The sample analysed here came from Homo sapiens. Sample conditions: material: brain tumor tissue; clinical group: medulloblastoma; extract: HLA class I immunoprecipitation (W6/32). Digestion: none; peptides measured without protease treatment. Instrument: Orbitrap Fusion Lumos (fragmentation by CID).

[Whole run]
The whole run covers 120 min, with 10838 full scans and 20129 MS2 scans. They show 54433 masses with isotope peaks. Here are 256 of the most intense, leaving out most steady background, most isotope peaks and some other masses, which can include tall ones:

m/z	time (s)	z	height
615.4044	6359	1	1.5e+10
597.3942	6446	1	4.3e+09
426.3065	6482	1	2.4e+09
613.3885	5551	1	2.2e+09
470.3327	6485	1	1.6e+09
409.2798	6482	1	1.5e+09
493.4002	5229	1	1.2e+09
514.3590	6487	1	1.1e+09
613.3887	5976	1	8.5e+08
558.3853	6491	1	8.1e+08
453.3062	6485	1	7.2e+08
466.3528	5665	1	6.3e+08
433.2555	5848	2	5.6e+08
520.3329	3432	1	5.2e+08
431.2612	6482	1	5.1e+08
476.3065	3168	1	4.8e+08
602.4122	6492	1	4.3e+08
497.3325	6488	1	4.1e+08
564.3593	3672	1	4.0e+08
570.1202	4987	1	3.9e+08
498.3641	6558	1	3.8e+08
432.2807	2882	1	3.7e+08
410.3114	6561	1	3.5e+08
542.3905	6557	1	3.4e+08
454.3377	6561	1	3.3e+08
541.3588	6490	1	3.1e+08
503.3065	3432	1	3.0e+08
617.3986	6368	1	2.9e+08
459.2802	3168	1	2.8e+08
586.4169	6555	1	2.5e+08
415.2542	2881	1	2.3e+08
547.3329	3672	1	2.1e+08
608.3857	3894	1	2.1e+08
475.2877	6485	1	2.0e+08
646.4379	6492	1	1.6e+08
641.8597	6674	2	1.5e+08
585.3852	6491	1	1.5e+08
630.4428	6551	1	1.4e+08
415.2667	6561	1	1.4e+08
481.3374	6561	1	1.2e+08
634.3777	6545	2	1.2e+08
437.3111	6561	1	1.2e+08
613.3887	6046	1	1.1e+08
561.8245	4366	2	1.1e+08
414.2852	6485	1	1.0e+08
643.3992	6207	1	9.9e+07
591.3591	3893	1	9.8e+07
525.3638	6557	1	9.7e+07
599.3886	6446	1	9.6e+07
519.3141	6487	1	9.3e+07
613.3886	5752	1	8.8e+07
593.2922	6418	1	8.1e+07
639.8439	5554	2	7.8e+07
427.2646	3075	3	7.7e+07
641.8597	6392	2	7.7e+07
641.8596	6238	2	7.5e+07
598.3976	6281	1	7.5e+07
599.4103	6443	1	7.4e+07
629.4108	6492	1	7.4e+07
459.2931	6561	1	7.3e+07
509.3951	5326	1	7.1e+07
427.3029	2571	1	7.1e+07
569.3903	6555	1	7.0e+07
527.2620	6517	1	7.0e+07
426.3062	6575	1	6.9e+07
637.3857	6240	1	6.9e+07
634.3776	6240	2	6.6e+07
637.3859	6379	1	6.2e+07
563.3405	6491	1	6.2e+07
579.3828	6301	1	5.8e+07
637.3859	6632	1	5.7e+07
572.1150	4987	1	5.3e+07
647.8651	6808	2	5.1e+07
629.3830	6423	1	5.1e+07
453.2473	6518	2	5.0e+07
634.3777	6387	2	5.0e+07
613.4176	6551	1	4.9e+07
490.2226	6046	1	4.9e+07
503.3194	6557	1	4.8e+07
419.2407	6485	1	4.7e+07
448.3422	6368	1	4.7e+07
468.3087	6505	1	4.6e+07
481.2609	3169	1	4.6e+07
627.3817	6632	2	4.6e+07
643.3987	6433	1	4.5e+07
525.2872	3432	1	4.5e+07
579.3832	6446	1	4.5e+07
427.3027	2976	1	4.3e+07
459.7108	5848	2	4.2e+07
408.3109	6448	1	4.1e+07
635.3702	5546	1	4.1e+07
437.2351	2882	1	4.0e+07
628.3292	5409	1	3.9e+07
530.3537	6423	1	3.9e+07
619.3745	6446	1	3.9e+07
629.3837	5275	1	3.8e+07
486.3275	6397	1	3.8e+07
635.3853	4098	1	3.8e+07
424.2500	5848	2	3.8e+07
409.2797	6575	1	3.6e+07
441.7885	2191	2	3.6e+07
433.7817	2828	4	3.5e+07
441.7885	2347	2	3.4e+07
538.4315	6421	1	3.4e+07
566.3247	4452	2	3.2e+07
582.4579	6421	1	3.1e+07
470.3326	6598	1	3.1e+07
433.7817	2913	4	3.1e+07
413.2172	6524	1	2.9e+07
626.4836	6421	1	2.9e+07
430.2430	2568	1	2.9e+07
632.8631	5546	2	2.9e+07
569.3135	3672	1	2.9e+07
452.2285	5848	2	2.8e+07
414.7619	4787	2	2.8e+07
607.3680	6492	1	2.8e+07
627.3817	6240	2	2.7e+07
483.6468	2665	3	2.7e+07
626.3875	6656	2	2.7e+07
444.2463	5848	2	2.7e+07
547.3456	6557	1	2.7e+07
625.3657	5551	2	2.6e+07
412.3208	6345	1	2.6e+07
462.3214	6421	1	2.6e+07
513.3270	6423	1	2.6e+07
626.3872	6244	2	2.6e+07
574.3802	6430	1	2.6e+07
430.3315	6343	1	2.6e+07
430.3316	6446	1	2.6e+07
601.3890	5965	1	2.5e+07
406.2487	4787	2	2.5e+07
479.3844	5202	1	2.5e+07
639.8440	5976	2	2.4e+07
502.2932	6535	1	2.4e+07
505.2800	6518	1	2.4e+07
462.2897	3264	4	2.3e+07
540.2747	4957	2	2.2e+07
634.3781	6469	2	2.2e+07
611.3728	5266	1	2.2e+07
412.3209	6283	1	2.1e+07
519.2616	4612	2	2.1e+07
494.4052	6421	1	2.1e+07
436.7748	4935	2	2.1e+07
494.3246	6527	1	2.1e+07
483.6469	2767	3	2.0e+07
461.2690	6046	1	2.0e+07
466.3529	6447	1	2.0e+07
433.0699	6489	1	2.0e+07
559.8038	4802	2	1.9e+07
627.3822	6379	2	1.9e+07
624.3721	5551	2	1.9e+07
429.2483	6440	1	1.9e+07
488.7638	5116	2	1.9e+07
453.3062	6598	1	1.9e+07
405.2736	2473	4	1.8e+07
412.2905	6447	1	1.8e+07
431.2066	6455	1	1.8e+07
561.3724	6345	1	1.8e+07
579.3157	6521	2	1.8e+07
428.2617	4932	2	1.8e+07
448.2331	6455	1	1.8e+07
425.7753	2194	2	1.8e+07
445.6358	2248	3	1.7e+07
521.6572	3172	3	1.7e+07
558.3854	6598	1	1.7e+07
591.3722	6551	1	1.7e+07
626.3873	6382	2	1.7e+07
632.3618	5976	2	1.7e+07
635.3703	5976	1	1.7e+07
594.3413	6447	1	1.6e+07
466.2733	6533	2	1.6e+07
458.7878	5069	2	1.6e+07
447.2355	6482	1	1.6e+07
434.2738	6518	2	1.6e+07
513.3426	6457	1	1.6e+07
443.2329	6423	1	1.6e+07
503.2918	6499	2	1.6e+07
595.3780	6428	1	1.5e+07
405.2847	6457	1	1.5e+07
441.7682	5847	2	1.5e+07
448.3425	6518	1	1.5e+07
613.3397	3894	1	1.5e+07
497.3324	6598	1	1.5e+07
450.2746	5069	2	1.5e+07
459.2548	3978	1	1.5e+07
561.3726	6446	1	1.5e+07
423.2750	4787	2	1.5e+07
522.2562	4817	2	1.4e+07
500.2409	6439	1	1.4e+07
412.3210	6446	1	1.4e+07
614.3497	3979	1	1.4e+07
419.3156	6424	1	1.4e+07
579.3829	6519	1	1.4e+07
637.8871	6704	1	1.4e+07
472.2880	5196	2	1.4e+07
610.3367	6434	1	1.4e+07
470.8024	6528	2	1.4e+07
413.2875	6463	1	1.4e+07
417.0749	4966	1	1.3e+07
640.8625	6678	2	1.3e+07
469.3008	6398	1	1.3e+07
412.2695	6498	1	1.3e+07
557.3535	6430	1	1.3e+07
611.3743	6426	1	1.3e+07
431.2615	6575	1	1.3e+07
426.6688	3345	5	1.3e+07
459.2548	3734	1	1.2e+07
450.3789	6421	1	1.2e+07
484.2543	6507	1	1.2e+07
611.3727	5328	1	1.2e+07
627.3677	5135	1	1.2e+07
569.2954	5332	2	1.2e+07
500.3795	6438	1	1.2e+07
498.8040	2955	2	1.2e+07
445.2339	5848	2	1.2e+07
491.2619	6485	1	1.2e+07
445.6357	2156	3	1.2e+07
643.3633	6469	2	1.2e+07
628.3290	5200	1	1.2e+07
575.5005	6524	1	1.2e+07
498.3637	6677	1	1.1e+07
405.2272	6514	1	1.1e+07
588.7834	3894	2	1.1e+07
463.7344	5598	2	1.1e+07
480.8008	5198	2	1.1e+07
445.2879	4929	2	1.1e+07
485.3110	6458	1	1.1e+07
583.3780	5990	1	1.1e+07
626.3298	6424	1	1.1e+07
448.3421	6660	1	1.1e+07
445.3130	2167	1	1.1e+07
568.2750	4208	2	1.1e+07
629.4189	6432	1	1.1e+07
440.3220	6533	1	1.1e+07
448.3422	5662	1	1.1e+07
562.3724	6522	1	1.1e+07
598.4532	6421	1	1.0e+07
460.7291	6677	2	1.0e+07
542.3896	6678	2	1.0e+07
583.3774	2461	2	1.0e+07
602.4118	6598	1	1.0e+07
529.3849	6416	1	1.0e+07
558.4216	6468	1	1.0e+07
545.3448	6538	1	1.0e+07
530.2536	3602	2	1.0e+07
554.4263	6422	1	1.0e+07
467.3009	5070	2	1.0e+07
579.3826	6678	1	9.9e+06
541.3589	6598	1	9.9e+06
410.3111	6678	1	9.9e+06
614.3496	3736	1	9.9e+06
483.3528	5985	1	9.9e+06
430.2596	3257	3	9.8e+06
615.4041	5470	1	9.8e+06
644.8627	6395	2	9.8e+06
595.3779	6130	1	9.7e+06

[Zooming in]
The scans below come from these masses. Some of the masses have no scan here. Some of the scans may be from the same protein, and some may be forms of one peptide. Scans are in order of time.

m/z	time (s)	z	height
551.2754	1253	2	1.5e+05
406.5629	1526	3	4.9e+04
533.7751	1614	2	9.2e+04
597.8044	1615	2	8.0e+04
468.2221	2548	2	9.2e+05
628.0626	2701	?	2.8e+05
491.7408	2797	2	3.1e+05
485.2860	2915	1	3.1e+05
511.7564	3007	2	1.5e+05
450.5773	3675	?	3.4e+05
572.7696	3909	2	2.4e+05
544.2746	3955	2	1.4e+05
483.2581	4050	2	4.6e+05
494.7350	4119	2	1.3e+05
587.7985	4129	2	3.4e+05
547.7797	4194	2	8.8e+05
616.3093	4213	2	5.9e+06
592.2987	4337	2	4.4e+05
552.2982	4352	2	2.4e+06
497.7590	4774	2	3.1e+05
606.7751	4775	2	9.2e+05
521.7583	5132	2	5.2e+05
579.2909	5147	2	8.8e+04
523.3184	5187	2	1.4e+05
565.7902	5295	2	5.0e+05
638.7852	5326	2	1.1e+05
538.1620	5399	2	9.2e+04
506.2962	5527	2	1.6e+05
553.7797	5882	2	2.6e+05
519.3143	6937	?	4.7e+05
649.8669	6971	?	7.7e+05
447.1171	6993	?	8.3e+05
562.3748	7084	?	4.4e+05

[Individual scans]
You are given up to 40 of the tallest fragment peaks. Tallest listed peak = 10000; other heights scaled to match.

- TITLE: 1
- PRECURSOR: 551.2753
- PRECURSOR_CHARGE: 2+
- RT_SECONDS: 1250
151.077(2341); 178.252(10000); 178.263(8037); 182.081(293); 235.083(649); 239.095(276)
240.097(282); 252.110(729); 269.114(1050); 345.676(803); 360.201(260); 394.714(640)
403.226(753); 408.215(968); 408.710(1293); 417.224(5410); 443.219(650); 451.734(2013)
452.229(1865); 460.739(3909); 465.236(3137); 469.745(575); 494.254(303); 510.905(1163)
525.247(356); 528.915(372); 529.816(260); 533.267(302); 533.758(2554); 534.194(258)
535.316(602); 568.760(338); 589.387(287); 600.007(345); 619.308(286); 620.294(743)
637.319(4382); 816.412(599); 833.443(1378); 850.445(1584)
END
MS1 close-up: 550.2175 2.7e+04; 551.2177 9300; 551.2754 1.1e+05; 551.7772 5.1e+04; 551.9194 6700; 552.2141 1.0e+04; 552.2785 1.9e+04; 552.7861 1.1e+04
Peak annotations:
  182.081 y1 +Y
  269.114 y2 +S
  465.236 y4 +PV
  850.445 y7 +RQT
  494.254 y8^2+ +H
  252.110 b2 +NH
  408.215 b3 +R
  637.319 b5 +QT
  833.443 b7 +PV
  417.224 b7^2+
  460.739 b8^2+ +S
  235.083 b2-NH3
  619.308 b5-H2O
  620.294 b5-NH3
  816.412 b7-NH3
  408.710 b7-NH3^2+
  451.734 b8-H2O^2+
  452.229 b8-NH3^2+
Proposed peptide: NHRQTPVSY
Conf.: firm
Lower-ranked matches: nothing close

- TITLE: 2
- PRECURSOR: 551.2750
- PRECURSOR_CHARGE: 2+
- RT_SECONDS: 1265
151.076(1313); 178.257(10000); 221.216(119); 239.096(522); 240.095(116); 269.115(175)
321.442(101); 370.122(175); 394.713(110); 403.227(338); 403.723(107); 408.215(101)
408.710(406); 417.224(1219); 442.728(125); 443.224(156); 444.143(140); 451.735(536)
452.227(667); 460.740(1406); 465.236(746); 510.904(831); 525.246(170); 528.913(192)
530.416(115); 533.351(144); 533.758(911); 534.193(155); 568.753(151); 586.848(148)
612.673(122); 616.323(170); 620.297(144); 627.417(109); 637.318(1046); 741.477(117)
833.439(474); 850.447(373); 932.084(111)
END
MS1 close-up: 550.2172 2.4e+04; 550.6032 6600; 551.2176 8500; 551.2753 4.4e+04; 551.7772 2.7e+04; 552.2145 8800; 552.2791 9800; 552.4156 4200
Same precursor as scan 1 and at about the same time. Recurring here: that scan's b3, b5, b7, b7^2+, b8^2+, y2, y4 and y7.
Peak annotations:
  269.115 y2 +SY
  465.236 y4 +PV
  850.447 y7 +RQT
  408.215 b3 +NHR
  637.318 b5 +QT
  833.439 b7 +PV
  417.224 b7^2+
  460.740 b8^2+ +S
  620.297 b5-NH3
  408.710 b7-NH3^2+
  451.735 b8-H2O^2+
  452.227 b8-NH3^2+
Proposed peptide: NHRQTPVSY
Conf.: firm
Lower-ranked matches: nothing close

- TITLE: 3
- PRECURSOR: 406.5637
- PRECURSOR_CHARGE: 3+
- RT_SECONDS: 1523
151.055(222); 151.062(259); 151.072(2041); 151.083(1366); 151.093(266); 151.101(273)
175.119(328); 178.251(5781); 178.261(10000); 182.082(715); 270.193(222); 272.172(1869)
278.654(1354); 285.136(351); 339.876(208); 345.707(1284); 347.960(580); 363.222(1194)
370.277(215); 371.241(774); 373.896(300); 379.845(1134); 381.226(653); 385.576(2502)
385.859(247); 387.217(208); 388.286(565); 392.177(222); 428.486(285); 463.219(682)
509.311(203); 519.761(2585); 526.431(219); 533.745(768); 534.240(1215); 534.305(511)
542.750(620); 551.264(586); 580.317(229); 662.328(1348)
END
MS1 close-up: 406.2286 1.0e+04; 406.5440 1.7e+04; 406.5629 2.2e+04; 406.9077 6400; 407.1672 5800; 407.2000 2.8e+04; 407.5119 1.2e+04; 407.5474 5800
Peak annotations:
  175.119 y1 +R
  272.172 y2 +P
  371.241 y3 +V
  534.305 y4 +Y
  345.707 y5^2+ +R
  270.193 b2 +RL
  381.226 b3-H2O
Proposed peptide: RLEERYVPR
Conf.: good
Lower-ranked matches: nothing close

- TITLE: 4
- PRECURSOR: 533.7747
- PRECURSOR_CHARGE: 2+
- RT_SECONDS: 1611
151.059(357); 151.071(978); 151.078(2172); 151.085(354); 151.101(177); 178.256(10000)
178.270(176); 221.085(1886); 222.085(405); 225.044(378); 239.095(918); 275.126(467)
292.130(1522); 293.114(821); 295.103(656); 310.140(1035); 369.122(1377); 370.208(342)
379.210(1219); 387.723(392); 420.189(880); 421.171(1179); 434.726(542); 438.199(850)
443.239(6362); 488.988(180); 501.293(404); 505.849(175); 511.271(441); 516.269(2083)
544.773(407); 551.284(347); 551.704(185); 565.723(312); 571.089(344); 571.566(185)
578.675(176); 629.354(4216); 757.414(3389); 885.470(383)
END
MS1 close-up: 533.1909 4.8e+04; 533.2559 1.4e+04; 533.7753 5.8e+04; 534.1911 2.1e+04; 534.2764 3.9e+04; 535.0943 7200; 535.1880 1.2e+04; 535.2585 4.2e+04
Peak annotations:
  310.140 y2 +QY
  438.199 y3 +Q
  551.284 y4 +I
  275.126 b2 +HH
  516.269 b4 +QI
  629.354 b5 +I
  757.414 b6 +Q
  379.210 b6^2+
  885.470 b7 +Q
  443.239 b7^2+
  292.130 y2-H2O
  293.114 y2-NH3
  420.189 y3-H2O
  421.171 y3-NH3
  370.208 b6-H2O^2+
  434.726 b7-NH3^2+
Proposed peptide: HHQIIQQY
Conf.: firm
Lower-ranked matches: nothing close

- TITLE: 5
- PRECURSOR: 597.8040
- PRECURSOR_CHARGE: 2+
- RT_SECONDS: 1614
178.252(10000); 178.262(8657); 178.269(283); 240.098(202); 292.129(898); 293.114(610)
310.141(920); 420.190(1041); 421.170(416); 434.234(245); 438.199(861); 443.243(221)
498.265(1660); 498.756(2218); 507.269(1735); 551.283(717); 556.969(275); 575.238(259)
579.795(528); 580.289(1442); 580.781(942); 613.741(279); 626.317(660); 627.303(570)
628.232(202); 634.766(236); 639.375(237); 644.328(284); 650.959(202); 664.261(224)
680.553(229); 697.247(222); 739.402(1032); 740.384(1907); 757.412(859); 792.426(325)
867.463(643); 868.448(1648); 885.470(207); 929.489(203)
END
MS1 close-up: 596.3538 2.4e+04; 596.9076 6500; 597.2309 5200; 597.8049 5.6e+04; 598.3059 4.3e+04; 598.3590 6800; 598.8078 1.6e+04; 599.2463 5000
Compared with scan 4, this peptide measures about 128.06 Da heavier. The peaks in common include that scan's y2, y3 and y4. Shifted by that mass, divided by the ion's charge: scan 4's b4 to 644.328 (b5 here), b5 to 757.412 (b6 here), b6 to 885.470 (b7 here), b6^2+ to 443.243 (b7^2+ here), b7^2+ to 507.269 (b8^2+ here).
Peak annotations:
  310.141 y2 +QY
  438.199 y3 +Q
  551.283 y4 +I
  792.426 y6 +QI
  929.489 y7 +H
  644.328 b5
  757.412 b6 +I
  885.470 b7 +Q
  443.243 b7^2+
  507.269 b8^2+ +Q
  292.129 y2-H2O
  293.114 y2-NH3
  420.190 y3-H2O
  421.170 y3-NH3
  626.317 b5-H2O
  627.303 b5-NH3
  739.402 b6-H2O
  740.384 b6-NH3
  867.463 b7-H2O
  868.448 b7-NH3
  434.234 b7-H2O^2+
  498.265 b8-H2O^2+
  498.756 b8-NH3^2+
Proposed peptide: QHHQIIQQY
Conf.: firm
Lower-ranked matches: nothing close

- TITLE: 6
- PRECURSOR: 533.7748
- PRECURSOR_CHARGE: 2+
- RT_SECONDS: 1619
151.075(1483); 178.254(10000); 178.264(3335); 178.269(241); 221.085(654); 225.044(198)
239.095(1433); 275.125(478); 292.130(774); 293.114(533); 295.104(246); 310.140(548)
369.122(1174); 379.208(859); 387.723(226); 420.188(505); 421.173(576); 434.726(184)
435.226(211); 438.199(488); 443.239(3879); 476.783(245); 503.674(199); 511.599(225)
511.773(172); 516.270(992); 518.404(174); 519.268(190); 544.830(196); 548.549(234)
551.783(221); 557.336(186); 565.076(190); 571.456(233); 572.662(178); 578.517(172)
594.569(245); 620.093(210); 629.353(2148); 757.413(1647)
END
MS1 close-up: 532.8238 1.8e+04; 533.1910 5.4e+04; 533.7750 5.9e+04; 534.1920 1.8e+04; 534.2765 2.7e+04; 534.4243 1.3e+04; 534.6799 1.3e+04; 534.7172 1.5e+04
The same precursor as scan 4 and at about the same time. Shared peaks include scan 4's b2, b4, b5, b6, b6^2+, b7^2+, y2 and y3.
Peak annotations:
  310.140 y2 +QY
  438.199 y3 +Q
  275.125 b2 +HH
  516.270 b4 +QI
  629.353 b5 +I
  757.413 b6 +Q
  379.208 b6^2+
  443.239 b7^2+ +Q
  292.130 y2-H2O
  293.114 y2-NH3
  420.188 y3-H2O
  421.173 y3-NH3
  434.726 b7-NH3^2+
Proposed peptide: HHQIIQQY
Conf.: firm
Lower-ranked matches: nothing close

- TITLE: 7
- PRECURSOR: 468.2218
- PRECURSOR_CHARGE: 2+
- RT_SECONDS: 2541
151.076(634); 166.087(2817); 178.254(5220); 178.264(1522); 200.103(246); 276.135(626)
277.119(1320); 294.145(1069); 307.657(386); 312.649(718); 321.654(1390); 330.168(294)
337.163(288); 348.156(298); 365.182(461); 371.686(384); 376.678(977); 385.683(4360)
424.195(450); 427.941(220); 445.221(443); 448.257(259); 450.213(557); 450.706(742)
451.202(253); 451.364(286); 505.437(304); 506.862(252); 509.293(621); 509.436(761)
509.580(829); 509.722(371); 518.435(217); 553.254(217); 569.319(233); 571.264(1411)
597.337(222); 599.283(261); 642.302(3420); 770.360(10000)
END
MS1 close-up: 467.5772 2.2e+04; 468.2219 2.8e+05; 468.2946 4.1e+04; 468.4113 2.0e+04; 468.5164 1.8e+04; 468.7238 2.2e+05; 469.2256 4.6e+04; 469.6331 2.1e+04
Peak annotations:
  166.087 y1 +F
  294.145 y2 +Q
  365.182 y3 +A
  599.283 y5 +SF
  337.163 b4
  424.195 b5 +S
  571.264 b6 +F
  642.302 b7 +A
  321.654 b7^2+
  770.360 b8 +Q
  385.683 b8^2+
  276.135 y2-H2O
  277.119 y2-NH3
  348.156 y3-NH3
  553.254 b6-H2O
  312.649 b7-H2O^2+
  376.678 b8-H2O^2+
  200.103 internal AQ
Proposed peptide: GHAASFAQF
Conf.: firm
Lower-ranked matches: nothing close

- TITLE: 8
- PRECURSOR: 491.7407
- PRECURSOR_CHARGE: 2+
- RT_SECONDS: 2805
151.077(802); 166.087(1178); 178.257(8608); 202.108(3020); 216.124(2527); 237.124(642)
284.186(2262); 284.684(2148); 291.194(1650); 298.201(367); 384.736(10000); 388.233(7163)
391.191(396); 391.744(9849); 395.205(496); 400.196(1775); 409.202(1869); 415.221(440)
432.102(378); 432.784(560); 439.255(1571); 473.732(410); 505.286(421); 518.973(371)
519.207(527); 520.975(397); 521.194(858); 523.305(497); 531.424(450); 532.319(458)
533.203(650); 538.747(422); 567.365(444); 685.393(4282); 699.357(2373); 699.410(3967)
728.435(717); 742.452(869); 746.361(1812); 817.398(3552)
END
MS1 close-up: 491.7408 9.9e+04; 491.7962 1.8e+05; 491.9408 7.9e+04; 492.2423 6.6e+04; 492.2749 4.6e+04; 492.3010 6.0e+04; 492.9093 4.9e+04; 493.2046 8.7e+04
Peak annotations:
  166.087 y1 +F
  237.124 y2 +A
  746.361 b7
  817.398 b8 +A
  409.202 b8^2+
  400.196 b8-H2O^2+
Proposed peptide: GRTGTSWAF
Conf.: tentative
Lower-ranked matches: nothing close

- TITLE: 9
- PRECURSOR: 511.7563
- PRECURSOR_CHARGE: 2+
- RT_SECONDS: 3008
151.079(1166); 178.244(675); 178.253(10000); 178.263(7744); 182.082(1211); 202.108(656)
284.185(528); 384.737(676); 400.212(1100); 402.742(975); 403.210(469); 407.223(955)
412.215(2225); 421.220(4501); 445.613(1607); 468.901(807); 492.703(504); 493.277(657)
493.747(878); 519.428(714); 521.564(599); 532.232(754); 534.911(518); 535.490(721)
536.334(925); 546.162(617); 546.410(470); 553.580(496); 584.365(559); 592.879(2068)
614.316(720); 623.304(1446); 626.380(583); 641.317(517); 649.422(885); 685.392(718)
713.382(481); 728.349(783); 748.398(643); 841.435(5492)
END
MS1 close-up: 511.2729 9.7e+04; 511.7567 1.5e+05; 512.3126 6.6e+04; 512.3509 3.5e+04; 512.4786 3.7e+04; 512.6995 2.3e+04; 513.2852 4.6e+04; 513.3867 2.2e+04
Peak annotations:
  182.082 y1 +Y
  623.304 y6
  400.212 b3 +GRW
  641.317 b6 +PGS
  728.349 b7 +S
  841.435 b8 +L
  421.220 b8^2+
  412.215 b8-H2O^2+
Proposed peptide: GRWPGSSLY
Conf.: firm
Lower-ranked matches: nothing close

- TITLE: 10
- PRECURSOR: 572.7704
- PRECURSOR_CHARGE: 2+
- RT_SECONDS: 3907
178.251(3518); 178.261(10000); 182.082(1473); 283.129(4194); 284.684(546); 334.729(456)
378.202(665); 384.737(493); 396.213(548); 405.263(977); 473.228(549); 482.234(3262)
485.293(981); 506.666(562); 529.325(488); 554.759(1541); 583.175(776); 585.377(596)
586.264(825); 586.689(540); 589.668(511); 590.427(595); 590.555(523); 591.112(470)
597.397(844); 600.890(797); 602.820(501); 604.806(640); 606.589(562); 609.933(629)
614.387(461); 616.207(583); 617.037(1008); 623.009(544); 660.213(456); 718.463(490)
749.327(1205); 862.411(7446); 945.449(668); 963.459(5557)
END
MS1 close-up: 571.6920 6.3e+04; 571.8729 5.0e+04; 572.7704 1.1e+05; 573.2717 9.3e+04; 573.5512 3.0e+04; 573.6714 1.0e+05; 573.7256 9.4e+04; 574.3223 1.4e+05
Peak annotations:
  182.082 y1 +Y
  283.129 y2 +T
  396.213 y3 +I
  586.264 b5
  749.327 b6 +Y
  862.411 b7 +I
  963.459 b8 +T
  482.234 b8^2+
  378.202 y3-H2O
  945.449 b8-H2O
  473.228 b8-H2O^2+
Proposed peptide: DHFSVYITY
Conf.: good
Lower-ranked matches: nothing close

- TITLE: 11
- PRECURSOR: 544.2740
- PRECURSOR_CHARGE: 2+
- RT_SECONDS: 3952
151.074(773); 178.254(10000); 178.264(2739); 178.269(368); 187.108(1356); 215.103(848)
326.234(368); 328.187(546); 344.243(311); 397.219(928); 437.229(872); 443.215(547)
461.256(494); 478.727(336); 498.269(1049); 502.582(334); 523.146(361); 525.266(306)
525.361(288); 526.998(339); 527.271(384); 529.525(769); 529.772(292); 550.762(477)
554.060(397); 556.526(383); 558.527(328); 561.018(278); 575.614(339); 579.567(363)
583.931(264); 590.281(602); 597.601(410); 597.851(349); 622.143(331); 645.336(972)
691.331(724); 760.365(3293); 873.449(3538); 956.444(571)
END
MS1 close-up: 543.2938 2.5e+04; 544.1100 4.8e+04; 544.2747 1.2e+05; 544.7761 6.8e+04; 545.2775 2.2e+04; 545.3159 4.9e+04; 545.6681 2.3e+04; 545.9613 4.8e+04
Peak annotations:
  397.219 y4
  498.269 y5 +T
  645.336 y6 +F
  760.365 y7 +D
  873.449 y8 +I
  437.229 y8^2+
  215.103 b2 +DV
  328.187 b3 +I
  443.215 b4 +D
  590.281 b5 +F
  691.331 b6 +T
  956.444 b9 +GHA
  478.727 b9^2+
  187.108 a2
Proposed peptide: DVIDFTGHAL
Conf.: firm
Lower-ranked matches: nothing close

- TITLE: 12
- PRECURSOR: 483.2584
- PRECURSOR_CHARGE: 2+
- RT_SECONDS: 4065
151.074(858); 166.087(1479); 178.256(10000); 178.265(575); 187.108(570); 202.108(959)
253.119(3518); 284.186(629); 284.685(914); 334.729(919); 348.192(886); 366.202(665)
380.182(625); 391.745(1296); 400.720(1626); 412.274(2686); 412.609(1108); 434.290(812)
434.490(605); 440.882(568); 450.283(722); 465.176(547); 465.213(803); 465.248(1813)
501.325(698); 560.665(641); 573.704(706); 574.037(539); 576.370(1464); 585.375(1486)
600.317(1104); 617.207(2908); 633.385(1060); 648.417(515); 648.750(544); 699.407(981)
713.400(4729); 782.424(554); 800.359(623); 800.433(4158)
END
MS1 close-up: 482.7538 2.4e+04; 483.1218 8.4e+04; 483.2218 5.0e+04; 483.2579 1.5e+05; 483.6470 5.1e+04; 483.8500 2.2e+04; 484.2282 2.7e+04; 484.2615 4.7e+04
Peak annotations:
  166.087 y1 +F
  253.119 y2 +S
  366.202 y3 +L
  600.317 b5
  713.400 b6 +L
  800.433 b7 +S
  400.720 b7^2+
  348.192 y3-H2O
  782.424 b7-H2O
Proposed peptide: HYVSILSF
Conf.: tentative
Lower-ranked matches: nothing close

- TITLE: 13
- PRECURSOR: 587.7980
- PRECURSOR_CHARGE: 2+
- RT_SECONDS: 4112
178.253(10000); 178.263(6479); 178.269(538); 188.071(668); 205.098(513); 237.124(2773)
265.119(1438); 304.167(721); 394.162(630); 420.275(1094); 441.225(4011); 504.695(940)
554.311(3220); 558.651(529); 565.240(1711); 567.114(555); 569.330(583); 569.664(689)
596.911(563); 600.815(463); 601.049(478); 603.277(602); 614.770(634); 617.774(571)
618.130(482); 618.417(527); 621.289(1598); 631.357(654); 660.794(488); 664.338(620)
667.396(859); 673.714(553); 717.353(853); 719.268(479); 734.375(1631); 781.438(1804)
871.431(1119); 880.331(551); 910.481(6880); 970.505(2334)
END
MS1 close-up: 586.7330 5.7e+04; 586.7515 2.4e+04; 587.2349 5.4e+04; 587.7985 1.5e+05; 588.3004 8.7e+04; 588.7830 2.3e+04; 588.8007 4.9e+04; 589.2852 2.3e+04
Peak annotations:
  205.098 y1 +W
  304.167 y2 +V
  441.225 y3 +H
  554.311 y4 +I
  667.396 y5 +L
  781.438 y6 +N
  910.481 y7 +E
  265.119 b2 +TY
  394.162 b3 +E
  621.289 b5 +NL
  734.375 b6 +I
  871.431 b7 +H
  970.505 b8 +V
  603.277 b5-H2O
  717.353 b6-NH3
  237.124 a2
Proposed peptide: TYENLIHVW
Conf.: firm
Lower-ranked matches: nothing close

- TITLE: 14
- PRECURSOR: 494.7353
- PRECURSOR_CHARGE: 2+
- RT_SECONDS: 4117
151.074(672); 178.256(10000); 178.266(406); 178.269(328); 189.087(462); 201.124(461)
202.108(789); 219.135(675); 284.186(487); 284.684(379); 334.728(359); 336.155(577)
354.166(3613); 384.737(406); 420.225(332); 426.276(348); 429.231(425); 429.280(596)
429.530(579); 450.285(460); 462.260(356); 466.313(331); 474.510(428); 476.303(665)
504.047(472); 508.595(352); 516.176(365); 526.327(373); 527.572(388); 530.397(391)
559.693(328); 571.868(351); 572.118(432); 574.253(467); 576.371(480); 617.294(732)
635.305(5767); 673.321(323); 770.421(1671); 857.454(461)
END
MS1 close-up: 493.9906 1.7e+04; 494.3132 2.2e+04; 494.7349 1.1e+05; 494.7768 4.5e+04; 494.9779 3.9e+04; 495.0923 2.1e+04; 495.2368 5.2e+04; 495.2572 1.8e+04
Peak annotations:
  354.166 y3 +STF
  574.253 y5 +GY
  673.321 y6 +V
  635.305 b6
  336.155 y3-H2O
  617.294 b6-H2O
  201.124 a2
Proposed peptide: DISVGYSTF
Conf.: good
Lower-ranked matches: nothing close

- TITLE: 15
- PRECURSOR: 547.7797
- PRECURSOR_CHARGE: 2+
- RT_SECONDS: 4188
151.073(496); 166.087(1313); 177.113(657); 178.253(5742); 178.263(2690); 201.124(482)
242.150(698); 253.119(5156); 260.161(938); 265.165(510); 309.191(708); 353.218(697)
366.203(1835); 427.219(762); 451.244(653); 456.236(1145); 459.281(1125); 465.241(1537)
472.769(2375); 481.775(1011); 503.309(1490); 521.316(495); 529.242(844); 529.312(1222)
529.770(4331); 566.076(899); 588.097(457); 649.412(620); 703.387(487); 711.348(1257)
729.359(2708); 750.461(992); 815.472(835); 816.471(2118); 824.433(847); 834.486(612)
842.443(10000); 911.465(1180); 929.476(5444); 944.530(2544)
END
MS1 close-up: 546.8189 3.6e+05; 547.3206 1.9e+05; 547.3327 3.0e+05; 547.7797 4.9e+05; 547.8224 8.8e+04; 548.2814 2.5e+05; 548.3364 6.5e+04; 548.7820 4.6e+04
Peak annotations:
  166.087 y1 +F
  253.119 y2 +S
  366.203 y3 +L
  529.242 b4
  729.359 b6 +SI
  842.443 b7 +L
  929.476 b8 +S
  465.241 b8^2+
  711.348 b6-H2O
  824.433 b7-H2O
  911.465 b8-H2O
  456.236 b8-H2O^2+
  201.124 internal SI
Proposed peptide: EHYVSILSF
Conf.: firm
Lower-ranked matches: nothing close

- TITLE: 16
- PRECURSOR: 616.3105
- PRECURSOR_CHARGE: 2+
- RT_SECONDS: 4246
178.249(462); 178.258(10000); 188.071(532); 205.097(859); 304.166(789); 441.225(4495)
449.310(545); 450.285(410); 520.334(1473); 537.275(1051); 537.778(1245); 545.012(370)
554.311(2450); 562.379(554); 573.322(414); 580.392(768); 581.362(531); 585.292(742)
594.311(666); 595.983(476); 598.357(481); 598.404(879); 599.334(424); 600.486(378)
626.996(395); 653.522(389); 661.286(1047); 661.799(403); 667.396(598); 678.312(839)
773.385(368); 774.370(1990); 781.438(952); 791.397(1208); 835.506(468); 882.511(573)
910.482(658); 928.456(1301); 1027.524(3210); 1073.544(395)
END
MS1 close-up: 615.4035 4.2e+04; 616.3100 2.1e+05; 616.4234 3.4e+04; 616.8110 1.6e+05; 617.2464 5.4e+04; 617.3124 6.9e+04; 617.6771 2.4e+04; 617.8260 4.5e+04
Against scan 13, the neutral mass is about 57.03 Da heavier. Recurring here: that scan's y1, y2, y3, y4, y5, y6 and y7. Shifted by that mass: scan 13's b5 to 678.312 (b6 here), b6 to 791.397 (b7 here), b7 to 928.456 (b8 here), b8 to 1027.524 (b9 here).
Peak annotations:
  205.097 y1 +W
  304.166 y2 +V
  441.225 y3 +H
  554.311 y4 +I
  667.396 y5 +L
  781.438 y6 +N
  910.482 y7 +E
  1073.544 y8 +Y
  537.275 y8^2+
  678.312 b6
  791.397 b7 +I
  928.456 b8 +H
  1027.524 b9 +V
  661.286 b6-NH3
  773.385 b7-H2O
  774.370 b7-NH3
  537.778 y8^2+ isotope
Proposed peptide: GTYENLIHVW
Conf.: firm
Lower-ranked matches: nothing close

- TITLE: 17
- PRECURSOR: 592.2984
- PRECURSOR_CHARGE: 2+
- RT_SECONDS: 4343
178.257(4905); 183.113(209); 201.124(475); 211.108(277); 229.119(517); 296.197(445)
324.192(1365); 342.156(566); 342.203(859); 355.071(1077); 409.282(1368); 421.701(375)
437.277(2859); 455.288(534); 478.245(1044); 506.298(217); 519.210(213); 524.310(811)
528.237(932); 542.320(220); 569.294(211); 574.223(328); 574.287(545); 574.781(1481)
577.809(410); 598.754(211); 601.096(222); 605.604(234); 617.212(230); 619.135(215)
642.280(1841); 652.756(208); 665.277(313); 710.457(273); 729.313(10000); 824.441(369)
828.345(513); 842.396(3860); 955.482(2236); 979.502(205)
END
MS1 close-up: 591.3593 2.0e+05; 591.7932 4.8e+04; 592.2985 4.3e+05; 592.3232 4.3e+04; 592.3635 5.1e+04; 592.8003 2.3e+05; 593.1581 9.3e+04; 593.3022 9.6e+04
Peak annotations:
  342.156 y2 +HW
  528.237 y3 +W
  642.280 y4 +N
  729.313 y5 +S
  842.396 y6 +I
  421.701 y6^2+
  955.482 y7 +I
  478.245 y7^2+
  229.119 b2 +EV
  342.203 b3 +I
  455.288 b4 +I
  542.320 b5 +S
  979.502 b8 +NWH
  211.108 b2-H2O
  324.192 b3-H2O
  437.277 b4-H2O
  524.310 b5-H2O
  201.124 a2
Proposed peptide: EVIISNWHW
Conf.: firm
Lower-ranked matches: nothing close

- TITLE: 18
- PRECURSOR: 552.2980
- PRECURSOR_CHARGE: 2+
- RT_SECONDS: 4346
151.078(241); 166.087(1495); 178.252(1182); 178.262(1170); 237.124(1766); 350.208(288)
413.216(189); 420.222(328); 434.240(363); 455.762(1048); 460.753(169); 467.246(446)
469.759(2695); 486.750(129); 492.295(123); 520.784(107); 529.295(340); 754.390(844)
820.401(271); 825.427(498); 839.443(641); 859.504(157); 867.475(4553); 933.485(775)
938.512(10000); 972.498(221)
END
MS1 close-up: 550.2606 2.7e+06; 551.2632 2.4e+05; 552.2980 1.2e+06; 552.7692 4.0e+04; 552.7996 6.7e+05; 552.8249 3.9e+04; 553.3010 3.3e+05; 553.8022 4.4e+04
Peak annotations:
  166.087 y1 +F
  237.124 y2 +A
  350.208 y3 +L
  820.401 y7
  933.485 y8 +I
  467.246 y8^2+
  492.295 b5
  754.390 b7 +DF
  867.475 b8 +L
  434.240 b8^2+
  938.512 b9 +A
  469.759 b9^2+
  460.753 b9-H2O^2+
Proposed peptide: AVIAHDFLAF
Conf.: firm
Lower-ranked matches: nothing close

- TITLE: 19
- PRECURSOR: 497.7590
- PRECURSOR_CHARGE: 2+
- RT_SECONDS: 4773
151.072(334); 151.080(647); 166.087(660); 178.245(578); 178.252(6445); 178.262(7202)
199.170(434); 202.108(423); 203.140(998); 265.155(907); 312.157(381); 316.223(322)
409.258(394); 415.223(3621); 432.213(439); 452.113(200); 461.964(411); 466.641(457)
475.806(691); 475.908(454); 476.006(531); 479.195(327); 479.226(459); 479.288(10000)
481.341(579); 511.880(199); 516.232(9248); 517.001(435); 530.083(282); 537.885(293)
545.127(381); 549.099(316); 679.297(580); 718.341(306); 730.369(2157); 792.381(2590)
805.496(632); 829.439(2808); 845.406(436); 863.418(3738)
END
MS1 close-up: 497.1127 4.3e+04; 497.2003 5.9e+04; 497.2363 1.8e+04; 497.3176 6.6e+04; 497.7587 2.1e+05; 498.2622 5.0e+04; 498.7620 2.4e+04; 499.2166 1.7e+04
Peak annotations:
  203.140 y2 +AL
  316.223 y3 +I
  479.288 y4 +Y
  516.232 b5
  679.297 b6 +Y
  792.381 b7 +I
  863.418 b8 +A
  312.157 b3-H2O
  845.406 b8-H2O
Proposed peptide: DTIGEYIAL
Conf.: firm
Lower-ranked matches: nothing close

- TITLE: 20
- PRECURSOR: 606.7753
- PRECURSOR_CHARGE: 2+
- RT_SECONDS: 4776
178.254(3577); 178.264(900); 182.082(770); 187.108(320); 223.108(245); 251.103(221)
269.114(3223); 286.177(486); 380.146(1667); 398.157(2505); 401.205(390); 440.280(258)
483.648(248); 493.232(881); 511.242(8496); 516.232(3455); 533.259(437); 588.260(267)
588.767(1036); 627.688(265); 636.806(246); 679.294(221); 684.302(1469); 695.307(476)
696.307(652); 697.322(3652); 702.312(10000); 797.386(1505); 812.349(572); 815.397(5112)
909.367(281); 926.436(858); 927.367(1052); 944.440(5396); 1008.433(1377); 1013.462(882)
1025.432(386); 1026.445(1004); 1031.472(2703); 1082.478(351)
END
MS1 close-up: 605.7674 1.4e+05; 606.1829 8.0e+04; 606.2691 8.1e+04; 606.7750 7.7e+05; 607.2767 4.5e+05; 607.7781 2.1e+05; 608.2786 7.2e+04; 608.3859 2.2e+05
Peak annotations:
  182.082 y1 +Y
  269.114 y2 +S
  398.157 y3 +E
  511.242 y4 +I
  697.322 y5 +W
  812.349 y6 +D
  1026.445 y8 +VD
  187.108 b2 +SV
  286.177 b3 +V
  401.205 b4 +D
  516.232 b5 +D
  702.312 b6 +W
  815.397 b7 +I
  944.440 b8 +E
  1031.472 b9 +S
  251.103 y2-H2O
  380.146 y3-H2O
  493.232 y4-H2O
  909.367 y7-H2O
  1008.433 y8-H2O
  684.302 b6-H2O
  797.386 b7-H2O
  926.436 b8-H2O
  1013.462 b9-H2O
Proposed peptide: SVVDDWIESY
Conf.: firm
Lower-ranked matches: nothing close

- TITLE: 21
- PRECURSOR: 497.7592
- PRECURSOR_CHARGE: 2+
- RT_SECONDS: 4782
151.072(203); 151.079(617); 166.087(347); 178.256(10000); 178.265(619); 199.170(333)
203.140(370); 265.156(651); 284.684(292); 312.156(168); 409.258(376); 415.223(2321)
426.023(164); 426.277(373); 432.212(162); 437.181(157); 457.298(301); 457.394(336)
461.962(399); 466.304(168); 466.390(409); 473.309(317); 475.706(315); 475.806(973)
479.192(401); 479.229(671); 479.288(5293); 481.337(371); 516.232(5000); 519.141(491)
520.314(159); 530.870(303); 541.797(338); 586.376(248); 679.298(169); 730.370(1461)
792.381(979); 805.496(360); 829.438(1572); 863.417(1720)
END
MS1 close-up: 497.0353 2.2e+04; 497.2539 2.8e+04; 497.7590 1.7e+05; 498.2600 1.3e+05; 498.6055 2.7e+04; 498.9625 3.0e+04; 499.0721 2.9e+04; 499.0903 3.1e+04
Same precursor as scan 19 and at about the same time. Shared peaks include scan 19's b5, b6, b7, b8, y2 and y4.
Peak annotations:
  203.140 y2 +AL
  479.288 y4 +YI
  516.232 b5
  679.298 b6 +Y
  792.381 b7 +I
  863.417 b8 +A
  312.156 b3-H2O
Proposed peptide: DTIGEYIAL
Conf.: good
Lower-ranked matches: nothing close

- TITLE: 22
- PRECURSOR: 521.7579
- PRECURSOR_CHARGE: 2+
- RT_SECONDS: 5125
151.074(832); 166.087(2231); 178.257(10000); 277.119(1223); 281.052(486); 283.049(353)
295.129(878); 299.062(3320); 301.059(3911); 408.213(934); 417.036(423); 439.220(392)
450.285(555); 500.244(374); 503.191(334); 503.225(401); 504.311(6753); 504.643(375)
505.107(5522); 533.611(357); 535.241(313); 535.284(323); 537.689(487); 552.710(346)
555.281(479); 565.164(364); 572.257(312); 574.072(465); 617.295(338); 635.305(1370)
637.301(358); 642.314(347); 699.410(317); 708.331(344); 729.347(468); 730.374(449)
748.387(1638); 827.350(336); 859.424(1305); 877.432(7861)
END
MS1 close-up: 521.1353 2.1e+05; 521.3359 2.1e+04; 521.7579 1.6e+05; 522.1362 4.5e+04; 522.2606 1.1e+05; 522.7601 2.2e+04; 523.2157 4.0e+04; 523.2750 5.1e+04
Peak annotations:
  166.087 y1 +F
  295.129 y2 +E
  408.213 y3 +L
  555.281 y4 +F
  642.314 y5 +S
  729.347 y6 +S
  635.305 b6
  748.387 b7 +L
  877.432 b8 +E
  277.119 y2-H2O
  617.295 b6-H2O
  730.374 b7-H2O
  859.424 b8-H2O
Proposed peptide: ELASSFLEF
Conf.: firm
Lower-ranked matches: nothing close

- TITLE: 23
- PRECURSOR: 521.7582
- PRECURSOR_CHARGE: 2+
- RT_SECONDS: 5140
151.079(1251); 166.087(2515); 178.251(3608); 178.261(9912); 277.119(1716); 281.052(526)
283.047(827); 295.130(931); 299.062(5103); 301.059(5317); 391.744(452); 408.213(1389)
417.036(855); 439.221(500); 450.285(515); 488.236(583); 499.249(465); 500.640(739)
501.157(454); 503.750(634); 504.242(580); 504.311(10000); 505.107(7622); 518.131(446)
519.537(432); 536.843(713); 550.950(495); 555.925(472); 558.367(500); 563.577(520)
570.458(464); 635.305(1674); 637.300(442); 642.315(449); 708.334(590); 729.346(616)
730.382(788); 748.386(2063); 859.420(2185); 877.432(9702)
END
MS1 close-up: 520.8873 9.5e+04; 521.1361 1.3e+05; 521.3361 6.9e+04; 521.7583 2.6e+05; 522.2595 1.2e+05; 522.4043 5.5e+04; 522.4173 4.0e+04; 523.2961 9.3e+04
Same precursor as scan 22 and at about the same time. Recurring here: that scan's b6, b7, b8, y1, y2, y3, y5 and y6.
Peak annotations:
  166.087 y1 +F
  295.130 y2 +E
  408.213 y3 +L
  642.315 y5 +SF
  729.346 y6 +S
  488.236 b5
  635.305 b6 +F
  748.386 b7 +L
  877.432 b8 +E
  277.119 y2-H2O
  730.382 b7-H2O
  859.420 b8-H2O
Proposed peptide: ELASSFLEF
Conf.: firm
Lower-ranked matches: nothing close

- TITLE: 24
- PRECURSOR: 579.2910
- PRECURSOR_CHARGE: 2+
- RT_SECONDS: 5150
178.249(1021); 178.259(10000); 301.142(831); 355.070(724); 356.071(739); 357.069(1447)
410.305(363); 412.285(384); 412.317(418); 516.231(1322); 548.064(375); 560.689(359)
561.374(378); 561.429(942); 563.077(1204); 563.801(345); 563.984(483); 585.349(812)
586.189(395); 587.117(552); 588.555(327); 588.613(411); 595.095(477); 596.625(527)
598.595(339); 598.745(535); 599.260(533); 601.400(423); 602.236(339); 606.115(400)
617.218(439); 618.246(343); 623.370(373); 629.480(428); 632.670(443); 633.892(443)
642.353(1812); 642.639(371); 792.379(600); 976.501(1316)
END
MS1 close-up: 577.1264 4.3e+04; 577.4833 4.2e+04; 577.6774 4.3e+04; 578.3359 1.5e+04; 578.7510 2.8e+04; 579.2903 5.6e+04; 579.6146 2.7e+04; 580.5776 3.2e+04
Relative to scan 21, this peptide measures about 163.06 Da heavier. Shared peaks include scan 21's b5 and b7. Moved by the same mass: that scan's y4 to 642.353 (y5 here).
Peak annotations:
  642.353 y5
  516.231 b5
  792.379 b7 +YI
  976.501 b9 +AL
Proposed peptide: DTIGEYIALY
Conf.: good
Lower-ranked matches: nothing close

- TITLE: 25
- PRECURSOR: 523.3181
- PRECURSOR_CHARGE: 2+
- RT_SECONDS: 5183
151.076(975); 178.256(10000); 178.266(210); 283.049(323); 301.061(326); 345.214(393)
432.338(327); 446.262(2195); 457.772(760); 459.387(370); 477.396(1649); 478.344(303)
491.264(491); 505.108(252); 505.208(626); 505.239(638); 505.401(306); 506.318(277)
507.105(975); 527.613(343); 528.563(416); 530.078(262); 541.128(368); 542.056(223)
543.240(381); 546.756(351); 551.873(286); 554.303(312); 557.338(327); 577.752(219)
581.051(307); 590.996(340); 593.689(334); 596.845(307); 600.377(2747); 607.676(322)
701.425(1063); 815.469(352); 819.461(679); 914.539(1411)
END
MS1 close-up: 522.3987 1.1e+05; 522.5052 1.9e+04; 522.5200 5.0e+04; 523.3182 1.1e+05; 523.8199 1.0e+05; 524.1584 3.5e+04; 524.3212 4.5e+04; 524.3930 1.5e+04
Peak annotations:
  345.214 y3 +NVL
  446.262 y4 +T
  819.461 y7 +PYI
  600.377 b5
  701.425 b6 +T
  815.469 b7 +N
  914.539 b8 +V
Proposed peptide: IIPYITNVL
Conf.: firm
Lower-ranked matches: nothing close

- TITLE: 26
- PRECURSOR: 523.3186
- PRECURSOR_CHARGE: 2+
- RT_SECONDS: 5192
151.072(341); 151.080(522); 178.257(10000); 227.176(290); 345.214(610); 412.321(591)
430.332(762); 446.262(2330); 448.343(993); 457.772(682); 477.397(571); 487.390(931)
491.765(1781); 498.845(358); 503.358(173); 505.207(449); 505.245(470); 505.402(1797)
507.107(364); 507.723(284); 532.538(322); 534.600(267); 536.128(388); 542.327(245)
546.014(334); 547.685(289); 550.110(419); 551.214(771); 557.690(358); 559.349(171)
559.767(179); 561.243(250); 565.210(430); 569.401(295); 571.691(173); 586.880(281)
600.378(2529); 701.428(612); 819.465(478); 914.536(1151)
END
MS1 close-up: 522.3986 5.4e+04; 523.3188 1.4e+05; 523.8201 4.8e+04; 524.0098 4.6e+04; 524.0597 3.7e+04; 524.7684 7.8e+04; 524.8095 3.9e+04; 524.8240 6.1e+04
The same precursor as scan 25 and at about the same time. Shared peaks include that scan's b5, b6, b8, y3, y4 and y7.
Peak annotations:
  345.214 y3 +NVL
  446.262 y4 +T
  559.349 y5 +I
  819.465 y7 +PY
  227.176 b2 +II
  600.378 b5 +PYI
  701.428 b6 +T
  914.536 b8 +NV
  542.327 y5-NH3
Proposed peptide: IIPYITNVL
Conf.: firm
Lower-ranked matches: nothing close

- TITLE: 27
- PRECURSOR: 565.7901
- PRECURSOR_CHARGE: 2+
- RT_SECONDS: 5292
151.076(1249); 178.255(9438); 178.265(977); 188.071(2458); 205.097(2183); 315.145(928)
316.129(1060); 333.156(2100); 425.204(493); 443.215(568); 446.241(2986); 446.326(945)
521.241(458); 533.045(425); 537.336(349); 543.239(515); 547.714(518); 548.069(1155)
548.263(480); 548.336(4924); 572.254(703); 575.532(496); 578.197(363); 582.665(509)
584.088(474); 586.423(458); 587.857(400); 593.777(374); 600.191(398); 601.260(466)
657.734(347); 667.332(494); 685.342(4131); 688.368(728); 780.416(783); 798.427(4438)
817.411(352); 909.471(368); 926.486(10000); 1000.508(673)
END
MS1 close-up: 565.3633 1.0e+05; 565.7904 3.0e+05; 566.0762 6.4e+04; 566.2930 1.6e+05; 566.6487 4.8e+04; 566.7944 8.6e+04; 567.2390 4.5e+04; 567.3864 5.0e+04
Peak annotations:
  205.097 y1 +W
  333.156 y2 +Q
  446.241 y3 +L
  688.368 y5 +EL
  817.411 y6 +E
  443.215 b4
  572.254 b5 +E
  685.342 b6 +L
  798.427 b7 +L
  926.486 b8 +Q
  315.145 y2-H2O
  316.129 y2-NH3
  425.204 b4-H2O
  667.332 b6-H2O
  780.416 b7-H2O
Proposed peptide: ELAEELLQW
Conf.: firm
Lower-ranked matches: nothing close

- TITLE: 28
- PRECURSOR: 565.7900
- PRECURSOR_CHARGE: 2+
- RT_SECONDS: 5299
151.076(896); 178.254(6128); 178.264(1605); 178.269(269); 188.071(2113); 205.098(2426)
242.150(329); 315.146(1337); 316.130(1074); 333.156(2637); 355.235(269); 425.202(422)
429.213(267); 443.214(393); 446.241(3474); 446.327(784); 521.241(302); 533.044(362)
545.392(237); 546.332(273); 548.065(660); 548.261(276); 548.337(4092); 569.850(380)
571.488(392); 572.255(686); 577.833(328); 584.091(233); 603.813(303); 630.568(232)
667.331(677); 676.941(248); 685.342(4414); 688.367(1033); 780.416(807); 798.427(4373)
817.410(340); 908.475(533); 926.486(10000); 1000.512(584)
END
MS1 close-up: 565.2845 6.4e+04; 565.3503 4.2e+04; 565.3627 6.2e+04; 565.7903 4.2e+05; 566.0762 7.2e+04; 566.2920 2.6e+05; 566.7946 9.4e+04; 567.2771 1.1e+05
The same precursor as scan 27 and at about the same time. The peaks in common include that scan's b6, b7, b8, y1, y2, y3, y5 and y6.
Peak annotations:
  205.098 y1 +W
  333.156 y2 +Q
  446.241 y3 +L
  688.367 y5 +EL
  817.410 y6 +E
  443.214 b4
  572.255 b5 +E
  685.342 b6 +L
  798.427 b7 +L
  926.486 b8 +Q
  315.146 y2-H2O
  316.130 y2-NH3
  429.213 y3-NH3
  425.202 b4-H2O
  667.331 b6-H2O
  780.416 b7-H2O
  908.475 b8-H2O
  242.150 internal LQ
  355.235 internal LLQ
Proposed peptide: ELAEELLQW
Conf.: firm
Lower-ranked matches: nothing close

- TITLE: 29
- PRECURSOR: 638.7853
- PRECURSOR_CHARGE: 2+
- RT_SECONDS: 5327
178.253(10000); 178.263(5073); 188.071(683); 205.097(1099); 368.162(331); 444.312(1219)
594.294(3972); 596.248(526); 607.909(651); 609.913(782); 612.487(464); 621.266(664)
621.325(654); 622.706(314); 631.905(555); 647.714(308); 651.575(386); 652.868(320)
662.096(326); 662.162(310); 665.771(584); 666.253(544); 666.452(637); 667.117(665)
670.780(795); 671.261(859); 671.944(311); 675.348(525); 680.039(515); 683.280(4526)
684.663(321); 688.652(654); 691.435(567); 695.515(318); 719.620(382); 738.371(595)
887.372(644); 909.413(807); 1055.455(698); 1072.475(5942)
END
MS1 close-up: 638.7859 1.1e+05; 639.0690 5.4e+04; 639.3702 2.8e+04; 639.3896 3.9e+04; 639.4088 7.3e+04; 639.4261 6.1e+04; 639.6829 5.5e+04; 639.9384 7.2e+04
Peak annotations:
  205.097 y1 +W
  368.162 y2 +Y
  596.248 y4 +NN
  683.280 y5 +S
  887.372 y7 +GF
  594.294 b5
  909.413 b8 +SNN
  1072.475 b9 +Y
  666.253 y5-NH3
  1055.455 b9-NH3
Proposed peptide: EIFGFSNNYW
Conf.: firm
Lower-ranked matches: nothing close

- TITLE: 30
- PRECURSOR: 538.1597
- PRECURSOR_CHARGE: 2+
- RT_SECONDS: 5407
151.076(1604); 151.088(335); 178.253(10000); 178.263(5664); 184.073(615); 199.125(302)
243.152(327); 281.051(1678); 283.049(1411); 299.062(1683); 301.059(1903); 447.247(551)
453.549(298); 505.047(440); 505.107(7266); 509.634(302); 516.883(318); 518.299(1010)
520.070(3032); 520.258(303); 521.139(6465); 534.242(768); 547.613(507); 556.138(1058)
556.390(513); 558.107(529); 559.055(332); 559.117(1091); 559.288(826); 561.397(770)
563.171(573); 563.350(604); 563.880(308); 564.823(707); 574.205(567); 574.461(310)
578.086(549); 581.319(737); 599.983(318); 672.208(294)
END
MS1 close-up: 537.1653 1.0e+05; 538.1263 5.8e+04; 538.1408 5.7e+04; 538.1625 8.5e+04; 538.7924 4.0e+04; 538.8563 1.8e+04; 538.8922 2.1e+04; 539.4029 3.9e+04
Peak annotations: nothing assigned
Proposed peptide: no reliable match

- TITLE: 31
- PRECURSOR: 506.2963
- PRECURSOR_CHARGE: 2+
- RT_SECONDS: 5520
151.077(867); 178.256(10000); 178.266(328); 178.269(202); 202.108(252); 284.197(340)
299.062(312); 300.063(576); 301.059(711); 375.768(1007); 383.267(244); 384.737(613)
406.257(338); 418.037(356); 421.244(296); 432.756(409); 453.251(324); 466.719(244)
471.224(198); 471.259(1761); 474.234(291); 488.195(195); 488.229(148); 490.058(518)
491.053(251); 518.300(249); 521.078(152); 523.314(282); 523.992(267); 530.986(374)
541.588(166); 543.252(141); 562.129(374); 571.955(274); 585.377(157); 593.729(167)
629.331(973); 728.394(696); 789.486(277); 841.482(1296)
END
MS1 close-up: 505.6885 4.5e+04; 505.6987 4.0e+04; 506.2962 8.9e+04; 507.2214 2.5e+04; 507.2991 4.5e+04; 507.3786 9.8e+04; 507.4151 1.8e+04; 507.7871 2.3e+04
Peak annotations: nothing assigned
Proposed peptide: none found

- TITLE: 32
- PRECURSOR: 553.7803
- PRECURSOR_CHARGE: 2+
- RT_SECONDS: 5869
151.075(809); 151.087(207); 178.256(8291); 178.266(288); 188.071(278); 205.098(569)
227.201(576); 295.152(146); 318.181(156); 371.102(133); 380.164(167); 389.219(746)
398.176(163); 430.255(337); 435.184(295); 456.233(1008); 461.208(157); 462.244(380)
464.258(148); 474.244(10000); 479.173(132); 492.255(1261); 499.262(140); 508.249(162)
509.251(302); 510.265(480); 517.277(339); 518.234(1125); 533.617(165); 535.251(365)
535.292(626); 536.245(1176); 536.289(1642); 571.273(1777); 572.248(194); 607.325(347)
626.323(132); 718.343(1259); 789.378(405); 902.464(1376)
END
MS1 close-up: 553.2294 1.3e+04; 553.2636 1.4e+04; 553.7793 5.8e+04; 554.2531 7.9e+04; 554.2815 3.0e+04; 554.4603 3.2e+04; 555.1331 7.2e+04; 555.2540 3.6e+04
Peak annotations:
  205.098 y1 +W
  318.181 y2 +L
  389.219 y3 +A
  536.289 y4 +F
  607.325 y5 +A
  571.273 b6
  718.343 b7 +F
  789.378 b8 +A
  902.464 b9 +L
Proposed peptide: GVIDDAFALW
Conf.: firm
Lower-ranked matches: nothing close

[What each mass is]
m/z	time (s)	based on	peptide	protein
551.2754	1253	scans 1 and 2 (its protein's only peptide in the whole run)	NHRQTPVSY	RND3 (rests on one peptide)
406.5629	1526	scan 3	RLEERYVPR	CCND3
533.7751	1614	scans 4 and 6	HHQIIQQY	NCBP1
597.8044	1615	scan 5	QHHQIIQQY	NCBP1
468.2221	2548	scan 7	GHAASFAQF	CLTC
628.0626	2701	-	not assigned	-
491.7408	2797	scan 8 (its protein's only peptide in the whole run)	GRTGTSWAF (uncertain)	ATP1B2, if the peptide is right (rests on one peptide)
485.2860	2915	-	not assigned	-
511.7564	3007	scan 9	GRWPGSSLY	LBR
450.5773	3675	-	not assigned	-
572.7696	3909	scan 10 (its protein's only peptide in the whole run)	DHFSVYITY	NGEF (rests on one peptide)
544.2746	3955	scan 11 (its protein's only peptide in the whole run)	DVIDFTGHAL	GDI1 (or a close relative) (rests on one peptide)
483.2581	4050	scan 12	HYVSILSF (uncertain)	PSMC1, if the peptide is right
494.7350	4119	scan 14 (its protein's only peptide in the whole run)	DISVGYSTF	ANK2 (rests on one peptide)
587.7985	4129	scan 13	TYENLIHVW	TRAF7
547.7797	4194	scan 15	EHYVSILSF	PSMC1
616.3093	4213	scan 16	GTYENLIHVW	TRAF7
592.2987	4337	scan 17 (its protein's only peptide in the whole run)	EVIISNWHW	MT-ND5 (rests on one peptide)
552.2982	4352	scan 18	AVIAHDFLAF	CCND3
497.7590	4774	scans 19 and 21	DTIGEYIAL	GOLGA2
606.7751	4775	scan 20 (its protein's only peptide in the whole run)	SVVDDWIESY	STAG2 (or a close relative) (rests on one peptide)
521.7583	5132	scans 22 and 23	ELASSFLEF	VIRMA
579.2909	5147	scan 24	DTIGEYIALY	GOLGA2
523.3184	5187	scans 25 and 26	IIPYITNVL	CLTC
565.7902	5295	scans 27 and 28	ELAEELLQW	CLTC
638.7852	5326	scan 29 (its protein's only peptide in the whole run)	EIFGFSNNYW	DSCC1 (rests on one peptide)
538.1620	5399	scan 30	not assigned	-
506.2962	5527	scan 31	not assigned	-
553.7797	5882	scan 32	GVIDDAFALW	VIRMA
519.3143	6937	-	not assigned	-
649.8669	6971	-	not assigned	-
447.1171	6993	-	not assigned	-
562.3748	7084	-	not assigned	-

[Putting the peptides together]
- Scans 3 and 18: 2 peptides of G1/S-specific cyclin-D3 (CCND3, P30281). These scans cover residues 33-41 and 154-163 of its 292 residues.
- Scans 4, 5 and 6: 2 peptides of Nuclear cap-binding protein subunit 1 (NCBP1, Q09161). These scans cover residues 753-761 of its 790 residues.
- Scans 7, 25, 26, 27 and 28: 3 peptides of Clathrin heavy chain 1 (CLTC, Q00610). These scans cover residues 196-204, 334-342 and 1548-1556 of its 1675 residues.
- Scans 13 and 16: 2 peptides of E3 ubiquitin-protein ligase TRAF7 (TRAF7, Q6Q0C0). These scans cover residues 575-584 of its 670 residues.
- Scans 19, 21 and 24: 2 peptides of Golgin subfamily A member 2 (GOLGA2, Q08379). These scans cover residues 841-850 of its 1002 residues.
- Scans 22, 23 and 32: 2 peptides of Protein virilizer homolog (VIRMA, Q69YN4). These scans cover residues 751-760 and 1392-1400 of its 1812 residues.